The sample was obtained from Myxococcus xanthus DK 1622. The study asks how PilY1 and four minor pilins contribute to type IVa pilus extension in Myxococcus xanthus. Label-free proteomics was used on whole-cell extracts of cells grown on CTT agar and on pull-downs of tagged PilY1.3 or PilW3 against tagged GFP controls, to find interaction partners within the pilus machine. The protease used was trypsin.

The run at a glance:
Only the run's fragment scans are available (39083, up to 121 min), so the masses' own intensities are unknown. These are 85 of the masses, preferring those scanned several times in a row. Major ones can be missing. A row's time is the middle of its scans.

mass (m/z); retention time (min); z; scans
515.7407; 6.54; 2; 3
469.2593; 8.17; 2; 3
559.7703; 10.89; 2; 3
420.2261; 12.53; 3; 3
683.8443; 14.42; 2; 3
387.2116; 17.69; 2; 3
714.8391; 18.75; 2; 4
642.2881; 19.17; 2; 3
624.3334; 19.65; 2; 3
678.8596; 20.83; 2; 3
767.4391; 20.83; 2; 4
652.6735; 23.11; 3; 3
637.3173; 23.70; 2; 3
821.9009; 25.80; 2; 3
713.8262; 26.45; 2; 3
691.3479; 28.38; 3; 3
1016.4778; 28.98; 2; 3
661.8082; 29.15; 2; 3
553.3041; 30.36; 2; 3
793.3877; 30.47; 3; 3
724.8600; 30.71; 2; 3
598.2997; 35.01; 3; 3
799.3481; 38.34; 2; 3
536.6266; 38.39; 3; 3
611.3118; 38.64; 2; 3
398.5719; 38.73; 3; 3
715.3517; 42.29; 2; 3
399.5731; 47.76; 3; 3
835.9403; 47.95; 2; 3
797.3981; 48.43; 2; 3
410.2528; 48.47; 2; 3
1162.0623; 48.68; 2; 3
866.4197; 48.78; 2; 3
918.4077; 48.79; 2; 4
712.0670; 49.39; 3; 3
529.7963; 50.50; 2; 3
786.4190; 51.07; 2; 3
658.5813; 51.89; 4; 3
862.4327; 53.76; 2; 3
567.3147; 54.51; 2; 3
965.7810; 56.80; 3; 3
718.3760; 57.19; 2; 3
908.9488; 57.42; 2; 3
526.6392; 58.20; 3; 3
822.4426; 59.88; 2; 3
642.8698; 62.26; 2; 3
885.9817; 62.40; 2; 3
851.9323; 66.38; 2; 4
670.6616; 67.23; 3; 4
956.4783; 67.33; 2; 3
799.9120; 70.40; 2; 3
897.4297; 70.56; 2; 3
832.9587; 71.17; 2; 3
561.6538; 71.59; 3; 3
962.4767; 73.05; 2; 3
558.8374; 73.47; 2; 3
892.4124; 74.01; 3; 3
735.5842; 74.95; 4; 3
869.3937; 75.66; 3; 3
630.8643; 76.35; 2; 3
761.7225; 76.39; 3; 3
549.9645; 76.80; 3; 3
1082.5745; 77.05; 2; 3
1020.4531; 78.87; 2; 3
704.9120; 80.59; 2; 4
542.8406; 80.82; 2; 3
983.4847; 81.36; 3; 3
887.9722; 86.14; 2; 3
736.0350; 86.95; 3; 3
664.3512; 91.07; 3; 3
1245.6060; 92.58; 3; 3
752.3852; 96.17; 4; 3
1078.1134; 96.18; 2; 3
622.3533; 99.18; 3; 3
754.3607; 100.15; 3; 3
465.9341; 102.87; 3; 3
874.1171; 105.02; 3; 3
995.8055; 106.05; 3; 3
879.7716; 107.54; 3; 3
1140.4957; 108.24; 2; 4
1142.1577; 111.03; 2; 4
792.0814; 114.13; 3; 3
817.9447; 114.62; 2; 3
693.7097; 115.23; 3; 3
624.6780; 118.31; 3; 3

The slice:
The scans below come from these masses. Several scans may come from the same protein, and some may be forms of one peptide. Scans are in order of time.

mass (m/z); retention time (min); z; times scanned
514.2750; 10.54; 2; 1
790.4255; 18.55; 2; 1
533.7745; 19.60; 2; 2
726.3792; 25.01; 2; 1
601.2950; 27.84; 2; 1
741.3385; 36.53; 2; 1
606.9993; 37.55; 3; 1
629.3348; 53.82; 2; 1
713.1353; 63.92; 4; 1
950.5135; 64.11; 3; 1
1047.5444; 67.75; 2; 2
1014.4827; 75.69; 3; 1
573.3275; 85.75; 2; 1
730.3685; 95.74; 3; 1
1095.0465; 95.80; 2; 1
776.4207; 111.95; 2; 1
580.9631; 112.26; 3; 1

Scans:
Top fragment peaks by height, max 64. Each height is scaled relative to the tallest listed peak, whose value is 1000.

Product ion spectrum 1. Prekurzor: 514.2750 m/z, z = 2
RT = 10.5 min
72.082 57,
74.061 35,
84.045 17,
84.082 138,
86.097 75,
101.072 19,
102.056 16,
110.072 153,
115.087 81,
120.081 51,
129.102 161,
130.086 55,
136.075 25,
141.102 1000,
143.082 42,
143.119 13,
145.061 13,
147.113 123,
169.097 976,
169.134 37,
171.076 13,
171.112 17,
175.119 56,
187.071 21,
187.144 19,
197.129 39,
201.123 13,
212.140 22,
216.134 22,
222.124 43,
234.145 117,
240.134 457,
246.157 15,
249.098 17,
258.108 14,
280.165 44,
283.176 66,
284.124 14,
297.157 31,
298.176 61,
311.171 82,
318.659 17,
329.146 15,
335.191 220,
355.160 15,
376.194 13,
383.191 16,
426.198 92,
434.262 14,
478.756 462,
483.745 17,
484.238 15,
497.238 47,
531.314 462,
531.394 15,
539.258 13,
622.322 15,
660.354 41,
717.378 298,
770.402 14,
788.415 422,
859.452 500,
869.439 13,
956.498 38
Peak identities: 141.10 = a(2), 169.10 = b(2), 859.45 = y(9), 478.76 = y(10)^2, 531.31 = y(5), 240.13 = b(3), 788.42 = y(8), 717.38 = y(7), 335.19 = y(3), 129.10 = y(1)-H2O, 84.08 = immonium K-NH3, 147.11 = y(1), 234.15 = y(2), 426.20 = int. PAAGE, 311.17 = b(4), 115.09 = int. AA-CO, 283.18 = a(4), 298.18 = int. PVT, 72.08 = immonium V, 130.09 = y(1)-NH3, 497.24 = b(6), 280.17 = int. PVT-H2O, 222.12 = b(3)-H2O, 143.08 = int. AA, 660.35 = y(6), 197.13 = int. PV, 956.50 = y(10), 169.13 = int. PV-CO, 74.06 = immonium T, 297.16 = int. PAAG, 212.14 = a(3), 216.13 = y(2)-H2O, 187.07 = int. GE, 84.05 = immonium E-H2O, 102.06 = immonium E, 383.19 = int. GEPV, 329.15 = int. AAGE, 355.16 = int. AGEP, 258.11 = int. AGE, 770.40 = y(8)-H2O, 284.12 = int. GEP, 434.26 = y(4), 201.12 = int. VT
Putative IDs:
1. APAAGEPVTSK (99%)
From: Conserved domain protein (MXAN_5334, Q1D1I9)

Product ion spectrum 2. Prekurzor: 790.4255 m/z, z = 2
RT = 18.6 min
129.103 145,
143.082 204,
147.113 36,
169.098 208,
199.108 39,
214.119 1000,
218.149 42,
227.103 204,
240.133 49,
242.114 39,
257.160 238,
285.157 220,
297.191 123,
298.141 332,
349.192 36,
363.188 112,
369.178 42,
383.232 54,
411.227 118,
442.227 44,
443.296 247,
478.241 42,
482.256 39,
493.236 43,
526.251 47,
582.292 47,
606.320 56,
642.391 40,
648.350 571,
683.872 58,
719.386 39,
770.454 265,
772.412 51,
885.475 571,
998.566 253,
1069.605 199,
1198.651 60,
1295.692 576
Peak identities: 214.12 = b(3), 1295.69 = y(14), 648.35 = y(14)^2, 885.48 = y(10), 298.14 = int. APE, 770.45 = y(9), 998.57 = y(11), 443.30 = y(4), 257.16 = a(4), 285.16 = b(4), 169.10 = int. AP, 143.08 = b(2), 227.10 = int. PE, 1069.61 = y(12), 129.10 = y(1)-H2O, 297.19 = int. PAK, 411.23 = int. PEAI, 1198.65 = y(13), 683.87 = y(15)^2, 240.13 = int. AAP, 526.25 = int. PEAIN[+0.9840], 582.29 = b(7), 493.24 = b(6)-H2O, 369.18 = int. AAPE, 642.39 = y(7), 719.39 = y(16)^2, 199.11 = int. PE-CO, 147.11 = y(1)
Putative IDs:
1. AAAAPEAIN[+0.9840]GAAGAPAKK (99%)
From: Uncharacterized protein (MXAN_5512, Q1D118)

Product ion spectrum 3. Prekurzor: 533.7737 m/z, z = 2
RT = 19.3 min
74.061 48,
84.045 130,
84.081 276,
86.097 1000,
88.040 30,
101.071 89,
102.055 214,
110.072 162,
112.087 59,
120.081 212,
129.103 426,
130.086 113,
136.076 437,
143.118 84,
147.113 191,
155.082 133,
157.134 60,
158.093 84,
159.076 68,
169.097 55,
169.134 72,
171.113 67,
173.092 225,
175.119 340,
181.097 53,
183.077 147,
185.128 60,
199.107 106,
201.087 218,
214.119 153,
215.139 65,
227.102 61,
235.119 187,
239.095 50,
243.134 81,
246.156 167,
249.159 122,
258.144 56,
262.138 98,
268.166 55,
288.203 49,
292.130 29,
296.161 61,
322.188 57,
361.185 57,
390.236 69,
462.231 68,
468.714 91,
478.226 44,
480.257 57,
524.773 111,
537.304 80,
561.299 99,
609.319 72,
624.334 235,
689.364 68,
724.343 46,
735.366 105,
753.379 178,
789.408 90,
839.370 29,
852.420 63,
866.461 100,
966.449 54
Peak identities: 86.10 = immonium L/I, 129.10 = y(1)-H2O, 84.08 = immonium K-NH3, 624.33 = y(5), 173.09 = a(2), 201.09 = b(2), 102.06 = a(1), 120.08 = immonium F, 147.11 = y(1), 753.38 = y(6), 183.08 = b(2)-H2O, 84.05 = immonium E-H2O, 130.09 = y(1)-NH3, 524.77 = precursor-H2O^2, 735.37 = y(6)-H2O, 866.46 = y(7), 262.14 = y(2), 243.13 = int. LE, 537.30 = y(4), 390.24 = y(3), 215.14 = int. LE-CO, 296.16 = b(3)-H2O, 157.13 = int. AL-CO, 185.13 = int. AL, 478.23 = int. SFKD, 88.04 = immonium D
Putative IDs:
1. EALESFKDK (99%)
From: Uncharacterized protein (MXAN_5512, Q1D118)

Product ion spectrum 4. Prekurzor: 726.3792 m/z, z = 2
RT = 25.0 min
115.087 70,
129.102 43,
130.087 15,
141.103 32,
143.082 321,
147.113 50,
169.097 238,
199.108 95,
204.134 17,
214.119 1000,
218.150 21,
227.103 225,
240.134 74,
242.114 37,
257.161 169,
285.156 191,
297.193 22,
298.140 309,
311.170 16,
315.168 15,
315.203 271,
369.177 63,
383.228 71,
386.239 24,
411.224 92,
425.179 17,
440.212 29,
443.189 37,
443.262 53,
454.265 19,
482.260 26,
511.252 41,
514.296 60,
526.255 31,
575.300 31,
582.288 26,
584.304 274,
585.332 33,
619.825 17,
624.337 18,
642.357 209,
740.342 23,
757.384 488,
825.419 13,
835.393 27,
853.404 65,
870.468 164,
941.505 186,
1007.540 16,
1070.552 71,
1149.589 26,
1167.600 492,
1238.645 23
Relative to scan 2, this peptide measures about 128.09 Da lighter. The peaks in common include that scan's b(2), b(3), b(4), b(7) and y(1). Moved by the same mass: that scan's y(4) to 315.20 (y(3) here), y(7) to 514.30 (y(6) here), y(9) to 642.36 (y(8) here), y(10) to 757.38 (y(9) here), y(11) to 870.47 (y(10) here).
Peak identities: 214.12 = b(3), 1167.60 = y(13), 757.38 = y(9), 143.08 = b(2), 298.14 = int. APE, 584.30 = y(13)^2, 315.20 = y(3), 169.10 = int. AP, 227.10 = int. PE, 642.36 = y(8), 285.16 = b(4), 941.51 = y(11), 257.16 = a(4), 870.47 = y(10), 199.11 = int. PE-CO, 411.22 = int. PEAI, 240.13 = int. AAP, 1070.55 = y(12), 115.09 = a(2), 369.18 = int. AAPE, 514.30 = y(6), 443.26 = y(5), 147.11 = y(1), 129.10 = y(1)-H2O, 511.25 = b(6), 585.33 = y(7), 141.10 = int. AP-CO, 526.26 = int. PEAIN[+0.9840], 575.30 = y(13)-H2O^2, 1149.59 = y(13)-H2O, 582.29 = b(7), 386.24 = y(4), 1238.65 = y(14), 297.19 = y(3)-H2O, 218.15 = y(2), 619.83 = y(14)^2, 311.17 = int. AAAP, 130.09 = y(1)-NH3
Putative IDs:
1. AAAAPEAIN[+0.9840]GAAGAPAK (99%)
From: Uncharacterized protein (MXAN_5512, Q1D118)

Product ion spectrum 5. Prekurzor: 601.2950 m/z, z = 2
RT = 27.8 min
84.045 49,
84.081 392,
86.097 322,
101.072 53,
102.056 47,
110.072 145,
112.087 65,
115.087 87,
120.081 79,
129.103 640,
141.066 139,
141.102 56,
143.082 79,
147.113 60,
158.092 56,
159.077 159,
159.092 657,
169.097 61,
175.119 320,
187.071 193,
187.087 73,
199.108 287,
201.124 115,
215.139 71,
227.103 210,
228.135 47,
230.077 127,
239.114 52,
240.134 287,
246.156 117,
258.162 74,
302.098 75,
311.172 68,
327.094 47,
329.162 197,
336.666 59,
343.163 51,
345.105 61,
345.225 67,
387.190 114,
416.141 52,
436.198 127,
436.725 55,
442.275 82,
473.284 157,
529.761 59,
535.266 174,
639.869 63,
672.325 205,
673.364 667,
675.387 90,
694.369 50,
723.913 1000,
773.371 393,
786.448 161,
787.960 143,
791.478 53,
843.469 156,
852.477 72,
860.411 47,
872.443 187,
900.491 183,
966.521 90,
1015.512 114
Peak identities: 673.36 = y(6), 86.10 = immonium L/I, 175.12 = y(1), 187.07 = b(2), 900.49 = y(9), 786.45 = y(7), 159.08 = a(2), 473.28 = y(4), 843.47 = y(8), 230.08 = int. DGG, 246.16 = y(2), 1015.51 = y(10), 302.10 = b(3), 345.23 = y(3), 112.09 = immonium R-NH3, 345.11 = int. DDGG, 158.09 = y(1)-NH3, 101.07 = immonium Q, 416.14 = b(5), 343.16 = int. DGGL, 84.05 = immonium E-H2O, 228.14 = int. GGL, 102.06 = immonium E
Putative IDs:
1. ADDGGLAEQVAR (99%)
From: Glycerophosphoryl diester phosphodiesterase family protein (MXAN_5810, Q1D076)

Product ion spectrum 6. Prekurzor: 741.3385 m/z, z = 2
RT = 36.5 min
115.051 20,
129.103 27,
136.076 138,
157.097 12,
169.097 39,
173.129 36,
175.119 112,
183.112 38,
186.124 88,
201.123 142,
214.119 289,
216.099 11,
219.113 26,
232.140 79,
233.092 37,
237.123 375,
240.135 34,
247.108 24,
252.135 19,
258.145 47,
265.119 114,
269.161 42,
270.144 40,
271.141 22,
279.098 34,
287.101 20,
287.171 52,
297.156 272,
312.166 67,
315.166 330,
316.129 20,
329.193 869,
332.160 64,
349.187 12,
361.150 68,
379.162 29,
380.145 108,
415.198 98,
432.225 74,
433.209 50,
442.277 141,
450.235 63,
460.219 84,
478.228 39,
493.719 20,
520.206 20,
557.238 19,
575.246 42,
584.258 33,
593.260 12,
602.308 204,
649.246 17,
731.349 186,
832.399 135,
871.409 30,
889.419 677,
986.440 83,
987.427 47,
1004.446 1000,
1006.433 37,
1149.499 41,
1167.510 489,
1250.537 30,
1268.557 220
Peak identities: 1004.45 = y(9), 329.19 = y(3), 889.42 = y(8), 1167.51 = y(10), 237.12 = int. TY-CO, 315.17 = b(4), 214.12 = b(3), 297.16 = b(4)-H2O, 1268.56 = y(11), 602.31 = y(5), 731.35 = y(6), 201.12 = int. VT, 442.28 = y(4), 136.08 = immonium Y, 832.40 = y(7), 265.12 = int. TY, 175.12 = y(1), 380.15 = int. TYD, 186.12 = a(3), 460.22 = b(5)-H2O, 986.44 = y(9)-H2O, 232.14 = y(2), 312.17 = y(3)-NH3, 450.24 = a(5), 287.17 = a(4), 258.15 = int. GVT, 987.43 = y(9)-NH3, 575.25 = b(6)-H2O, 1149.50 = y(10)-H2O, 478.23 = b(5), 183.11 = int. VT-H2O, 173.13 = int. VT-CO, 240.14 = int. GVT-H2O, 279.10 = int. YD, 584.26 = y(10)^2, 1250.54 = b(12), 871.41 = y(8)-H2O, 129.10 = int. GV-CO, 247.11 = int. TY-H2O, 115.05 = b(2), 493.72 = y(9)-H2O^2, 157.10 = int. GV, 593.26 = b(6)
Putative IDs:
1. GGVTYDGTEC[+57.0215]LPGR (99%)
From: Conserved domain protein (MXAN_6548, Q1CY53)

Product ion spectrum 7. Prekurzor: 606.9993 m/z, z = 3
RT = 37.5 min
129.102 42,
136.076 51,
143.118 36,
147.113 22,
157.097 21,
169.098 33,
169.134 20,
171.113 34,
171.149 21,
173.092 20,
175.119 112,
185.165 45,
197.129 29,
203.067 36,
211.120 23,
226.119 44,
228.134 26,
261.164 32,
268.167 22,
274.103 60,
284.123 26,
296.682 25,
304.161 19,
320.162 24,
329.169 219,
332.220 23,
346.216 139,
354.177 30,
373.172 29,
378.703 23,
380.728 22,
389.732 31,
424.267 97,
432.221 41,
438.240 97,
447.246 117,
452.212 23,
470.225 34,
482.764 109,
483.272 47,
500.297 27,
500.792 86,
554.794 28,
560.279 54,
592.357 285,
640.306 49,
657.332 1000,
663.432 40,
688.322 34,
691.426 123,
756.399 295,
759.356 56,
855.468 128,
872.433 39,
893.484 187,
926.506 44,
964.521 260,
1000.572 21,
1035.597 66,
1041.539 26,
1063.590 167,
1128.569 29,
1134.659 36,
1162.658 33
Peak identities: 657.33 = y(5), 756.40 = y(6), 592.36 = b(6), 964.52 = b(10), 329.17 = y(5)^2, 893.48 = b(9), 1063.59 = b(11), 346.22 = b(7)^2, 855.47 = y(7), 691.43 = b(7), 447.25 = b(9)^2, 175.12 = y(1), 482.76 = b(10)^2, 424.27 = b(4), 438.24 = b(9)-H2O^2, 1035.60 = a(11), 274.10 = int. SDA, 560.28 = y(4), 640.31 = y(5)-NH3, 226.12 = int. PQ, 926.51 = y(8), 432.22 = y(3), 663.43 = a(7), 203.07 = int. SD, 143.12 = int. AV-CO, 1134.66 = a(12), 470.23 = int. PAVSD, 171.11 = int. AV, 1162.66 = b(12), 169.10 = int. PA, 261.16 = b(5)^2, 389.73 = b(8)^2, 354.18 = int. PQQ, 373.17 = int. AVSD, 1128.57 = y(10), 197.13 = int. PV, 1041.54 = y(9), 296.68 = b(6)^2, 320.16 = y(5)-H2O^2, 378.70 = y(6)^2, 211.12 = b(2)-NH3, 380.73 = b(8)-H2O^2, 268.17 = int. VPA, 169.13 = int. PV-CO, 304.16 = y(2)
Putative IDs:
1. ARPVPAVSDAVVPQQER (99%)
From: Conserved domain protein (MXAN_5334, Q1D1I9)

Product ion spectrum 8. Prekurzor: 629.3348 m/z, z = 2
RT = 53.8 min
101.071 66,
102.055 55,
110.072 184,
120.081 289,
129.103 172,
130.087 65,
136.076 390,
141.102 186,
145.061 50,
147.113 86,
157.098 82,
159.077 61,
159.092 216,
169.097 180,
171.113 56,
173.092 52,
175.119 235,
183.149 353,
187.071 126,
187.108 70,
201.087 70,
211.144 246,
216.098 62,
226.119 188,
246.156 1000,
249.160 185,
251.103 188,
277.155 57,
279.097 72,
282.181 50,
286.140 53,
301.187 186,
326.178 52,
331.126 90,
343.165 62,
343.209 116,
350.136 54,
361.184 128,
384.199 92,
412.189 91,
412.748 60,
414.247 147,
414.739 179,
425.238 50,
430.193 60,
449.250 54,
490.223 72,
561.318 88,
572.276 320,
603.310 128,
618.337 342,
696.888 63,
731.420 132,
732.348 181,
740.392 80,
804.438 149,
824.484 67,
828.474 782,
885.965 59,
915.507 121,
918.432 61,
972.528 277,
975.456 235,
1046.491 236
Peak identities: 246.16 = y(2), 828.47 = y(8), 183.15 = int. PL-CO, 618.34 = y(6), 120.08 = immonium F, 972.53 = y(10), 211.14 = int. PL, 175.12 = y(1), 141.10 = int. AP-CO, 169.10 = int. AP, 414.74 = y(8)^2, 129.10 = int. VG-CO, 414.25 = y(4), 731.42 = y(7), 187.07 = b(2), 915.51 = y(9), 343.21 = y(3), 561.32 = y(5), 157.10 = int. VG, 343.17 = b(4), 159.08 = a(2), 430.19 = b(5), 171.11 = int. LG, 449.25 = y(9)-H2O^2, 286.14 = b(3), 145.06 = int. GS
Putative IDs:
1. ADVGSPLGFAPAR (99%)
From: Glycerophosphoryl diester phosphodiesterase family protein (MXAN_5810, Q1D076)

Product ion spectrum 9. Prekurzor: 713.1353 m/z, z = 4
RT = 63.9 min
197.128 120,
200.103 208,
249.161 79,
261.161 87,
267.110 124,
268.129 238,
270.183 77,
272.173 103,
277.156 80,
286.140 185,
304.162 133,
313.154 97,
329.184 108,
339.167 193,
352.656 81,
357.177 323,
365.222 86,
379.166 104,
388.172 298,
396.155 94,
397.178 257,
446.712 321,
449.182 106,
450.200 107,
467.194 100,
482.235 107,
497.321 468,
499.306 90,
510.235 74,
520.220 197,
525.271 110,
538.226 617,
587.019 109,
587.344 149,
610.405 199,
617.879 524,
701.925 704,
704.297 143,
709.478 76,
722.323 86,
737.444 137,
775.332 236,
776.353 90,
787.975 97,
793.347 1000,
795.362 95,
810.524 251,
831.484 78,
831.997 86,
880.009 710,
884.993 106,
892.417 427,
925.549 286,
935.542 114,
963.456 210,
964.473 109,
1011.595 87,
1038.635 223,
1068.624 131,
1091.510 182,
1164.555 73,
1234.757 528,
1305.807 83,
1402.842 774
Peak identities: 793.35 = b(8), 1402.84 = y(13), 880.01 = y(17)^2, 701.93 = y(13)^2, 538.23 = b(5), 1234.76 = y(11), 617.88 = y(11)^2, 497.32 = y(4), 892.42 = b(9), 357.18 = int. PSTA, 446.71 = b(9)^2, 388.17 = b(8)-H2O^2, 925.55 = y(8), 397.18 = b(8)^2, 810.52 = y(7), 268.13 = int. PST-H2O, 775.33 = b(8)-H2O, 1038.64 = y(9), 963.46 = b(10), 200.10 = int. AQ, 610.41 = y(5), 520.22 = b(5)-H2O, 286.14 = int. PST, 1091.51 = b(11), 704.30 = b(7)-H2O, 737.44 = y(14)^2, 267.11 = b(2), 197.13 = int. PV, 935.54 = y(18)-NH3^2, 525.27 = int. PSTAPA, 587.02 = y(17)^3, 329.18 = int. SAVA, 482.24 = b(10)^2, 449.18 = b(4)-H2O, 272.17 = y(2), 467.19 = b(4), 787.98 = y(15)^2, 313.15 = int. QPS, 396.16 = b(3), 365.22 = int. PAPV, 722.32 = b(7), 1305.81 = y(12), 352.66 = b(7)-H2O^2, 249.16 = y(4)^2, 831.48 = y(16)^2, 709.48 = y(6), 510.24 = a(5)
Putative IDs:
1. EHEAAPSAVAQPSTAPAPVIDTVLPKPR (98%)
From: Conserved domain protein (MXAN_5334, Q1D1I9)

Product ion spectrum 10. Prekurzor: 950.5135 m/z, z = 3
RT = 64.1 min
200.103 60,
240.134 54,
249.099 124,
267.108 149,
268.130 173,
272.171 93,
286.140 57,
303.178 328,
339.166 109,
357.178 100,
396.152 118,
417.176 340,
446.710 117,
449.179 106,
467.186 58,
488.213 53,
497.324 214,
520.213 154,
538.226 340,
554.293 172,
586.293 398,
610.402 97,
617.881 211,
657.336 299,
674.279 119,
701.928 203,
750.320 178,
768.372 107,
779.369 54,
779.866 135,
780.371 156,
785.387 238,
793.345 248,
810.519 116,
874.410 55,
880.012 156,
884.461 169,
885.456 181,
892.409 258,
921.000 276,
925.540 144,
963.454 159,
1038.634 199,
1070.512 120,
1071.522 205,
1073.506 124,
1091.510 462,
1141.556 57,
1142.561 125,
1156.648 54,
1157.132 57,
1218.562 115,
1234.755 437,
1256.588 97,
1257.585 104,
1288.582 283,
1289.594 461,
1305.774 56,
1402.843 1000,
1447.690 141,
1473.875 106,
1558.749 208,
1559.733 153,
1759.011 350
The same neutral mass as scan 9, in a different charge state and at about the same time. The peaks in common include scan 9's y(7), y(8), y(9), y(11), y(11)^2, y(13), y(13)^2 and y(17)^2.
Peak identities: 1402.84 = y(13), 1091.51 = b(11), 1234.76 = y(11), 1759.01 = y(17), 538.23 = b(5), 892.41 = b(9), 793.35 = b(8), 497.32 = y(4), 617.88 = y(11)^2, 701.93 = y(13)^2, 1038.63 = y(9), 268.13 = int. PST-H2O, 554.29 = int. PSAVAQ, 963.45 = b(10), 880.01 = y(17)^2, 520.21 = b(5)-H2O, 267.11 = b(2), 925.54 = y(8), 1447.69 = b(15), 1073.51 = b(11)-H2O, 249.10 = b(2)-H2O, 396.15 = b(3), 446.71 = b(9)^2, 810.52 = y(7), 449.18 = b(4)-H2O, 1473.88 = y(14), 1257.59 = b(13)-H2O, 357.18 = int. PSTA, 610.40 = y(5), 272.17 = y(2), 200.10 = int. AQ, 467.19 = b(4), 286.14 = int. PST, 1305.77 = y(12), 874.41 = b(9)-H2O, 1156.65 = y(23)^2, 240.13 = int. AAP
Putative IDs:
1. EHEAAPSAVAQPSTAPAPVIDTVLPKPR (99%)
From: Conserved domain protein (MXAN_5334, Q1D1I9)
Likely co-fragmented peptide: FFSGSHSPALDAAPGFDAGEVQAPADAGR, 3+, precursor 949.11. Ions: 303.18 = y(3), 586.29 = y(6), 750.32 = b(7), 785.39 = y(8), 884.46 = y(9), 1141.56 = y(12), 1256.59 = y(13)

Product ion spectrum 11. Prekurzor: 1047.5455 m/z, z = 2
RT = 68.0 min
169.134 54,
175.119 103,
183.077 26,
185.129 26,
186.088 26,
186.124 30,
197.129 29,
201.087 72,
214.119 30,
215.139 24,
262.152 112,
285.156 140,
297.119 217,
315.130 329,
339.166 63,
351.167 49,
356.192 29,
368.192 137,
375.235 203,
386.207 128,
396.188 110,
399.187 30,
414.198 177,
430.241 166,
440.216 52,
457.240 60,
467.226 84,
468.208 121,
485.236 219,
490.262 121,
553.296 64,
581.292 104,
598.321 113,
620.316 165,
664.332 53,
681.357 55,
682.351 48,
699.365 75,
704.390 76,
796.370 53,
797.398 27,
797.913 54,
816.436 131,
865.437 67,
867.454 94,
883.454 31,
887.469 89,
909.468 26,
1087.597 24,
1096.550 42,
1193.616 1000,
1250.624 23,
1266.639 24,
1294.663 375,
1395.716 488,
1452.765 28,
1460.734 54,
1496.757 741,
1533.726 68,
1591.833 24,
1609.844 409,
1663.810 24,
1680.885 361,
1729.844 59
Peak identities: 1193.62 = y(10), 1496.76 = y(13), 1395.72 = y(12), 1609.84 = y(14), 1294.66 = y(11), 1680.89 = y(15), 315.13 = b(3), 485.24 = b(5), 297.12 = b(3)-H2O, 375.24 = y(3), 414.20 = b(4), 285.16 = int. ANV, 386.21 = a(4), 468.21 = b(5)-NH3, 490.26 = y(4), 598.32 = b(6), 262.15 = y(2), 396.19 = b(4)-H2O, 581.29 = b(6)-NH3, 175.12 = y(1), 867.45 = y(7), 467.23 = b(5)-H2O, 704.39 = y(6), 699.37 = b(7), 201.09 = b(2), 457.24 = a(5), 681.36 = b(7)-H2O, 883.45 = b(9)-H2O, 186.12 = int. NV-CO, 214.12 = int. NV, 197.13 = int. LT-H2O, 356.19 = int. ANVA, 186.09 = int. AN, 185.13 = int. AL, 183.08 = b(2)-H2O, 215.14 = int. LT, 1591.83 = y(14)-H2O
Putative IDs:
1. EANVALTTTPTQYTIDISR (90%)
From: Conserved domain protein (MXAN_6548, Q1CY53)

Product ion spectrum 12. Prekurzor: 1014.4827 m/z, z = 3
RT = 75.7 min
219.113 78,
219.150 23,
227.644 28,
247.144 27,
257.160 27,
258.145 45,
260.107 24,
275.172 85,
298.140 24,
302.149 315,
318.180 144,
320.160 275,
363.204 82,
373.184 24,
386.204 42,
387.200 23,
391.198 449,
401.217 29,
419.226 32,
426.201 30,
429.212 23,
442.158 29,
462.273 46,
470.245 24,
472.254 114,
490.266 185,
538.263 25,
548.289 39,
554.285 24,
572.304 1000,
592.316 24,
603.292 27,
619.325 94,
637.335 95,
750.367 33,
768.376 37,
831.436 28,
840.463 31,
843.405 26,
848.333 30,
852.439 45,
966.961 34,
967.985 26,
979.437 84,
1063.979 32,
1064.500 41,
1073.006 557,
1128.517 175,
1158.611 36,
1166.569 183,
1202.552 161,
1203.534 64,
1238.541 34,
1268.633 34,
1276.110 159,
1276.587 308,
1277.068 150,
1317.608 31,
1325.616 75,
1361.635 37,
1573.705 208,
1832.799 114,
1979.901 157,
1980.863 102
Peak identities: nothing assigned
Putative IDs: unidentified

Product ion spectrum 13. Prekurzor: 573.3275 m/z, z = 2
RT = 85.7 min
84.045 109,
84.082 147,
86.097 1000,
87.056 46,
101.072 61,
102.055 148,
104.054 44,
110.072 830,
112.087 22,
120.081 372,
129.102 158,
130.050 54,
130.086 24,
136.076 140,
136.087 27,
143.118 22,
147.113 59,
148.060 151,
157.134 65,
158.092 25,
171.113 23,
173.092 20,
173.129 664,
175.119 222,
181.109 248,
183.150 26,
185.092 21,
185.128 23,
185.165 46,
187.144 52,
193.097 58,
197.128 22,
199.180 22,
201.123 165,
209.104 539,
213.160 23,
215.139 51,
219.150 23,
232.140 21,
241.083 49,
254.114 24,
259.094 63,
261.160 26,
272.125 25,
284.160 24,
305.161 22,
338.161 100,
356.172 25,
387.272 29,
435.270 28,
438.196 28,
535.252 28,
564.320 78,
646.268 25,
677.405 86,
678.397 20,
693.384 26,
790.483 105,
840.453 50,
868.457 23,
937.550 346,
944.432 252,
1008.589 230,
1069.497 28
Peak identities: 86.10 = immonium L/I, 110.07 = immonium H, 209.10 = b(2), 120.08 = immonium F, 937.55 = y(7), 181.11 = a(2), 1008.59 = y(8), 175.12 = y(1), 102.06 = immonium E, 84.05 = immonium E-H2O, 790.48 = y(6), 338.16 = b(3)-H2O, 677.41 = y(5), 564.32 = y(4), 435.27 = y(3), 261.16 = int. FL, 158.09 = y(1)-NH3, 356.17 = b(3), 112.09 = immonium R-NH3, 305.16 = y(2)-NH3
Putative IDs:
1. HAFLLELFR (99%)
From: Uncharacterized protein (MXAN_5512, Q1D118)

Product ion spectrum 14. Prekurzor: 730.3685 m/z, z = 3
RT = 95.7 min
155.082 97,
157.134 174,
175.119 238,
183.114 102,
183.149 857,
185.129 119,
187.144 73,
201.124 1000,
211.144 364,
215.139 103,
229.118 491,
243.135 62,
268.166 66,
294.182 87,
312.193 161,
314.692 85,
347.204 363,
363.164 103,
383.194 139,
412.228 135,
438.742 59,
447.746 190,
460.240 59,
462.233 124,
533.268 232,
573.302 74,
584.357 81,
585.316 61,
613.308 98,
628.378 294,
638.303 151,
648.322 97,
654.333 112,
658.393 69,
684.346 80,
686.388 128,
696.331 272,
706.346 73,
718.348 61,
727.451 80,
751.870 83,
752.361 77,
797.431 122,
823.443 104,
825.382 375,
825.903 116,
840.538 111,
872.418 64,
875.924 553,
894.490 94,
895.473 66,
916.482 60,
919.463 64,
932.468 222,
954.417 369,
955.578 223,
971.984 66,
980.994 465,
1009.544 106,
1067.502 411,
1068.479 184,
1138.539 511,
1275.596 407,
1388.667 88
Peak identities: 201.12 = a(2), 183.15 = int. PL-CO, 875.92 = y(15)^2, 1138.54 = y(10), 229.12 = b(2), 980.99 = y(17)^2, 1067.50 = y(9), 1275.60 = y(11), 825.38 = y(7), 954.42 = y(8), 211.14 = int. PL, 347.20 = y(3), 696.33 = y(6), 175.12 = y(1), 533.27 = y(5), 932.47 = y(16)^2, 157.13 = int. AL-CO, 312.19 = int. PLT, 638.30 = y(11)^2, 686.39 = int. PLTFNL, 462.23 = y(4), 185.13 = int. AL, 654.33 = y(17)^3, 363.16 = int. TFN, 215.14 = int. LT, 294.18 = int. PLT-H2O, 751.87 = y(13)^2, 573.30 = int. PLTFN, 187.14 = int. LT-CO, 971.98 = y(17)-H2O^2, 243.14 = int. LE
Putative IDs:
1. VEPLTFNLHALEEYADATR (99%)
From: Conserved domain protein (MXAN_5334, Q1D1I9)

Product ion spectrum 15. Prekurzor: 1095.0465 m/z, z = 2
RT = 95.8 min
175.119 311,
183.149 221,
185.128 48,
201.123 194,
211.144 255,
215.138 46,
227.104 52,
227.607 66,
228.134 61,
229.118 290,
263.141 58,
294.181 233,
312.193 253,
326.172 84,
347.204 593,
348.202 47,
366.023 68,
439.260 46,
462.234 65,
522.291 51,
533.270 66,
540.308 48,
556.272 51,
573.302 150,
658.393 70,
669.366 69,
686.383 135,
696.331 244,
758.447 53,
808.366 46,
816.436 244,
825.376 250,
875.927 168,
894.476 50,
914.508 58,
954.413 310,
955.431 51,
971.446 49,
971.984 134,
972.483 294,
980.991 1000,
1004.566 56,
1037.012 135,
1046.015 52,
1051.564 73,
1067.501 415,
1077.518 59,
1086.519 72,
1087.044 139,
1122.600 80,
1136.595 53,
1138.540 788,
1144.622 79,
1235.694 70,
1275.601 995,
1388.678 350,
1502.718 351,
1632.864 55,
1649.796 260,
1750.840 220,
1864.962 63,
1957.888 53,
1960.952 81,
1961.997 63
The same neutral mass as scan 14, in a different charge state and at about the same time. The peaks in common include scan 14's y(6), y(7), y(8), y(9), y(10), y(11), y(15)^2 and y(17)^2.
Peak identities: 980.99 = y(17)^2, 1275.60 = y(11), 1138.54 = y(10), 347.20 = y(3), 1067.50 = y(9), 1502.72 = y(13), 1388.68 = y(12), 175.12 = y(1), 954.41 = y(8), 972.48 = y(17)-NH3^2, 229.12 = b(2), 1649.80 = y(14), 211.14 = int. PL, 312.19 = int. PLT, 825.38 = y(7), 696.33 = y(6), 294.18 = int. PLT-H2O, 183.15 = int. PL-CO, 1750.84 = y(15), 201.12 = a(2), 875.93 = y(15)^2, 573.30 = int. PLTFN, 1037.01 = y(18)-NH3^2, 971.98 = y(17)-H2O^2, 326.17 = b(3), 1960.95 = y(17), 1122.60 = b(10), 1051.56 = b(9), 1086.52 = precursor-NH3^2, 1235.69 = b(11), 669.37 = b(6)-H2O, 533.27 = y(5), 462.23 = y(4), 228.13 = int. NL, 914.51 = b(8), 227.10 = int. EP, 522.29 = b(5)-H2O, 185.13 = int. AL, 540.31 = b(5), 439.26 = b(4), 215.14 = int. LT
Putative IDs:
1. VEPLTFNLHALEEYADATR (99%)
From: Conserved domain protein (MXAN_5334, Q1D1I9)

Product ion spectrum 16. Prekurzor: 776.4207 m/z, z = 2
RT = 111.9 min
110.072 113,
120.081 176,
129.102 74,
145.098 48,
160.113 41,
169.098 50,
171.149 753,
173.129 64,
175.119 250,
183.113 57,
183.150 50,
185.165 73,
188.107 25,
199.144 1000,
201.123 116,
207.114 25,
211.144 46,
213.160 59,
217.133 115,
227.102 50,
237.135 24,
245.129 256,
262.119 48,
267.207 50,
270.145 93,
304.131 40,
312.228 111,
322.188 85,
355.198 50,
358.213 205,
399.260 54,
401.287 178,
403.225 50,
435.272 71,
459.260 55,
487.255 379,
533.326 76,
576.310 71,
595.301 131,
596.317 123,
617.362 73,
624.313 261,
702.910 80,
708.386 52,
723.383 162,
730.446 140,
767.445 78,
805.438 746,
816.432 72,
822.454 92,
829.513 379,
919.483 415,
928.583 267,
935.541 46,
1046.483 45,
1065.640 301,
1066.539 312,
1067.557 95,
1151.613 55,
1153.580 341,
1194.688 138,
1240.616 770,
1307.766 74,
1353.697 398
Peak identities: 199.14 = b(2), 1240.62 = y(10), 171.15 = a(2), 805.44 = y(6), 919.48 = y(7), 1353.70 = y(11), 1153.58 = y(9), 175.12 = y(1), 120.08 = immonium F, 595.30 = y(4), 201.12 = int. IS, 312.23 = b(3), 322.19 = y(2), 185.17 = int. VI-CO, 435.27 = y(3), 173.13 = int. IS-CO, 213.16 = int. VI, 183.11 = int. IS-H2O, 399.26 = b(4), 708.39 = y(5), 183.15 = int. PL-CO, 403.23 = y(6)^2, 262.12 = int. FN, 211.14 = int. PL
Putative IDs:
1. VVISSFNPLC[+57.0215]LFR (50%)
2. VVLSSFNPLC[+57.0215]LFR (50%)
The I/L forms fit the peaks equally well.
From: Glycerophosphoryl diester phosphodiesterase family protein (MXAN_5810, Q1D076)

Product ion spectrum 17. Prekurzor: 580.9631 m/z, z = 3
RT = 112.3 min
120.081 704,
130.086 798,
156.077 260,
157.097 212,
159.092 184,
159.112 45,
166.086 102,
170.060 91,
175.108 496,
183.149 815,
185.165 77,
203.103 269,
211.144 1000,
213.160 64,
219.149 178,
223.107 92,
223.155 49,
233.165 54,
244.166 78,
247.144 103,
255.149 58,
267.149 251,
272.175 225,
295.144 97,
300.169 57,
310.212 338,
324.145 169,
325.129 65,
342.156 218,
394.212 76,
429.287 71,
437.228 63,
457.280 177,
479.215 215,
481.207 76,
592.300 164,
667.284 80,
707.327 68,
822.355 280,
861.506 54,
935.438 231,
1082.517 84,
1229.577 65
Peak identities: 120.08 = immonium F, 175.11 = a(2), 310.21 = int. PLV, 822.36 = y(6), 203.10 = b(2), 156.08 = y(1), 935.44 = y(7), 342.16 = y(2), 479.22 = y(3), 159.09 = immonium W, 457.28 = int. PLVF, 324.15 = y(2)-H2O, 592.30 = y(4), 1082.52 = y(8), 394.21 = int. VFF, 481.21 = int. DDIH, 707.33 = y(5), 1229.58 = y(9), 437.23 = int. IHW
Putative IDs:
1. TTPLVFFIDDIHWH (99%)
From: Conserved domain protein (MXAN_6548, Q1CY53)

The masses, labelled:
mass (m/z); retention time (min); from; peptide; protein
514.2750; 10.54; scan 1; APAAGEPVTSK; Conserved domain protein (Q1D1I9)
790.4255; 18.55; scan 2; AAAAPEAIN[+0.9840]GAAGAPAKK; Uncharacterized protein (Q1D118)
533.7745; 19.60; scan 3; EALESFKDK; Uncharacterized protein (Q1D118)
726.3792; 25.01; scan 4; AAAAPEAIN[+0.9840]GAAGAPAK; Uncharacterized protein (Q1D118)
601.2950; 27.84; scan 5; ADDGGLAEQVAR; Glycerophosphoryl diester phosphodiesterase family protein (Q1D076)
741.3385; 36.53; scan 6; GGVTYDGTEC[+57.0215]LPGR; Conserved domain protein (Q1CY53)
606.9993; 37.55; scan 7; ARPVPAVSDAVVPQQER; Conserved domain protein (Q1D1I9)
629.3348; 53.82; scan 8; ADVGSPLGFAPAR; Glycerophosphoryl diester phosphodiesterase family protein (Q1D076)
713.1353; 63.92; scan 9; EHEAAPSAVAQPSTAPAPVIDTVLPKPR; Conserved domain protein (Q1D1I9)
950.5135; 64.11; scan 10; EHEAAPSAVAQPSTAPAPVIDTVLPKPR; Conserved domain protein (Q1D1I9)
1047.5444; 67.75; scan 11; EANVALTTTPTQYTIDISR; Conserved domain protein (Q1CY53)
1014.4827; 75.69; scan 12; no label; -
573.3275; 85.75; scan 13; HAFLLELFR; Uncharacterized protein (Q1D118)
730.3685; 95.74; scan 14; VEPLTFNLHALEEYADATR; Conserved domain protein (Q1D1I9)
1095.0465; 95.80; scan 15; VEPLTFNLHALEEYADATR; Conserved domain protein (Q1D1I9)
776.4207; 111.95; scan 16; VVISSFNPLC[+57.0215]LFR (I or L uncertain); Glycerophosphoryl diester phosphodiesterase family protein (Q1D076)
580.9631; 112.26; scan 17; TTPLVFFIDDIHWH; Conserved domain protein (Q1CY53)

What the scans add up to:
- Scans 1, 7, 9, 10, 14 and 15: 4 peptides of Conserved domain protein (MXAN_5334, Q1D1I9). These scans cover residues 43-61, 128-144, 149-176 and 207-217 of its 254 residues.
- Scans 2, 3, 4 and 13: 4 peptides of Uncharacterized protein (MXAN_5512, Q1D118). These scans cover residues 38-46, 55-63 and 124-141 of its 196 residues.
- Scans 5, 8 and 16: 3 peptides of Glycerophosphoryl diester phosphodiesterase family protein (MXAN_5810, Q1D076). These scans cover residues 73-85, 111-122 and 133-145 of its 241 residues.
- Scans 6, 11 and 17: 3 peptides of Conserved domain protein (MXAN_6548, Q1CY53). These scans cover residues 177-190, 266-284 and 302-315 of its 315 residues.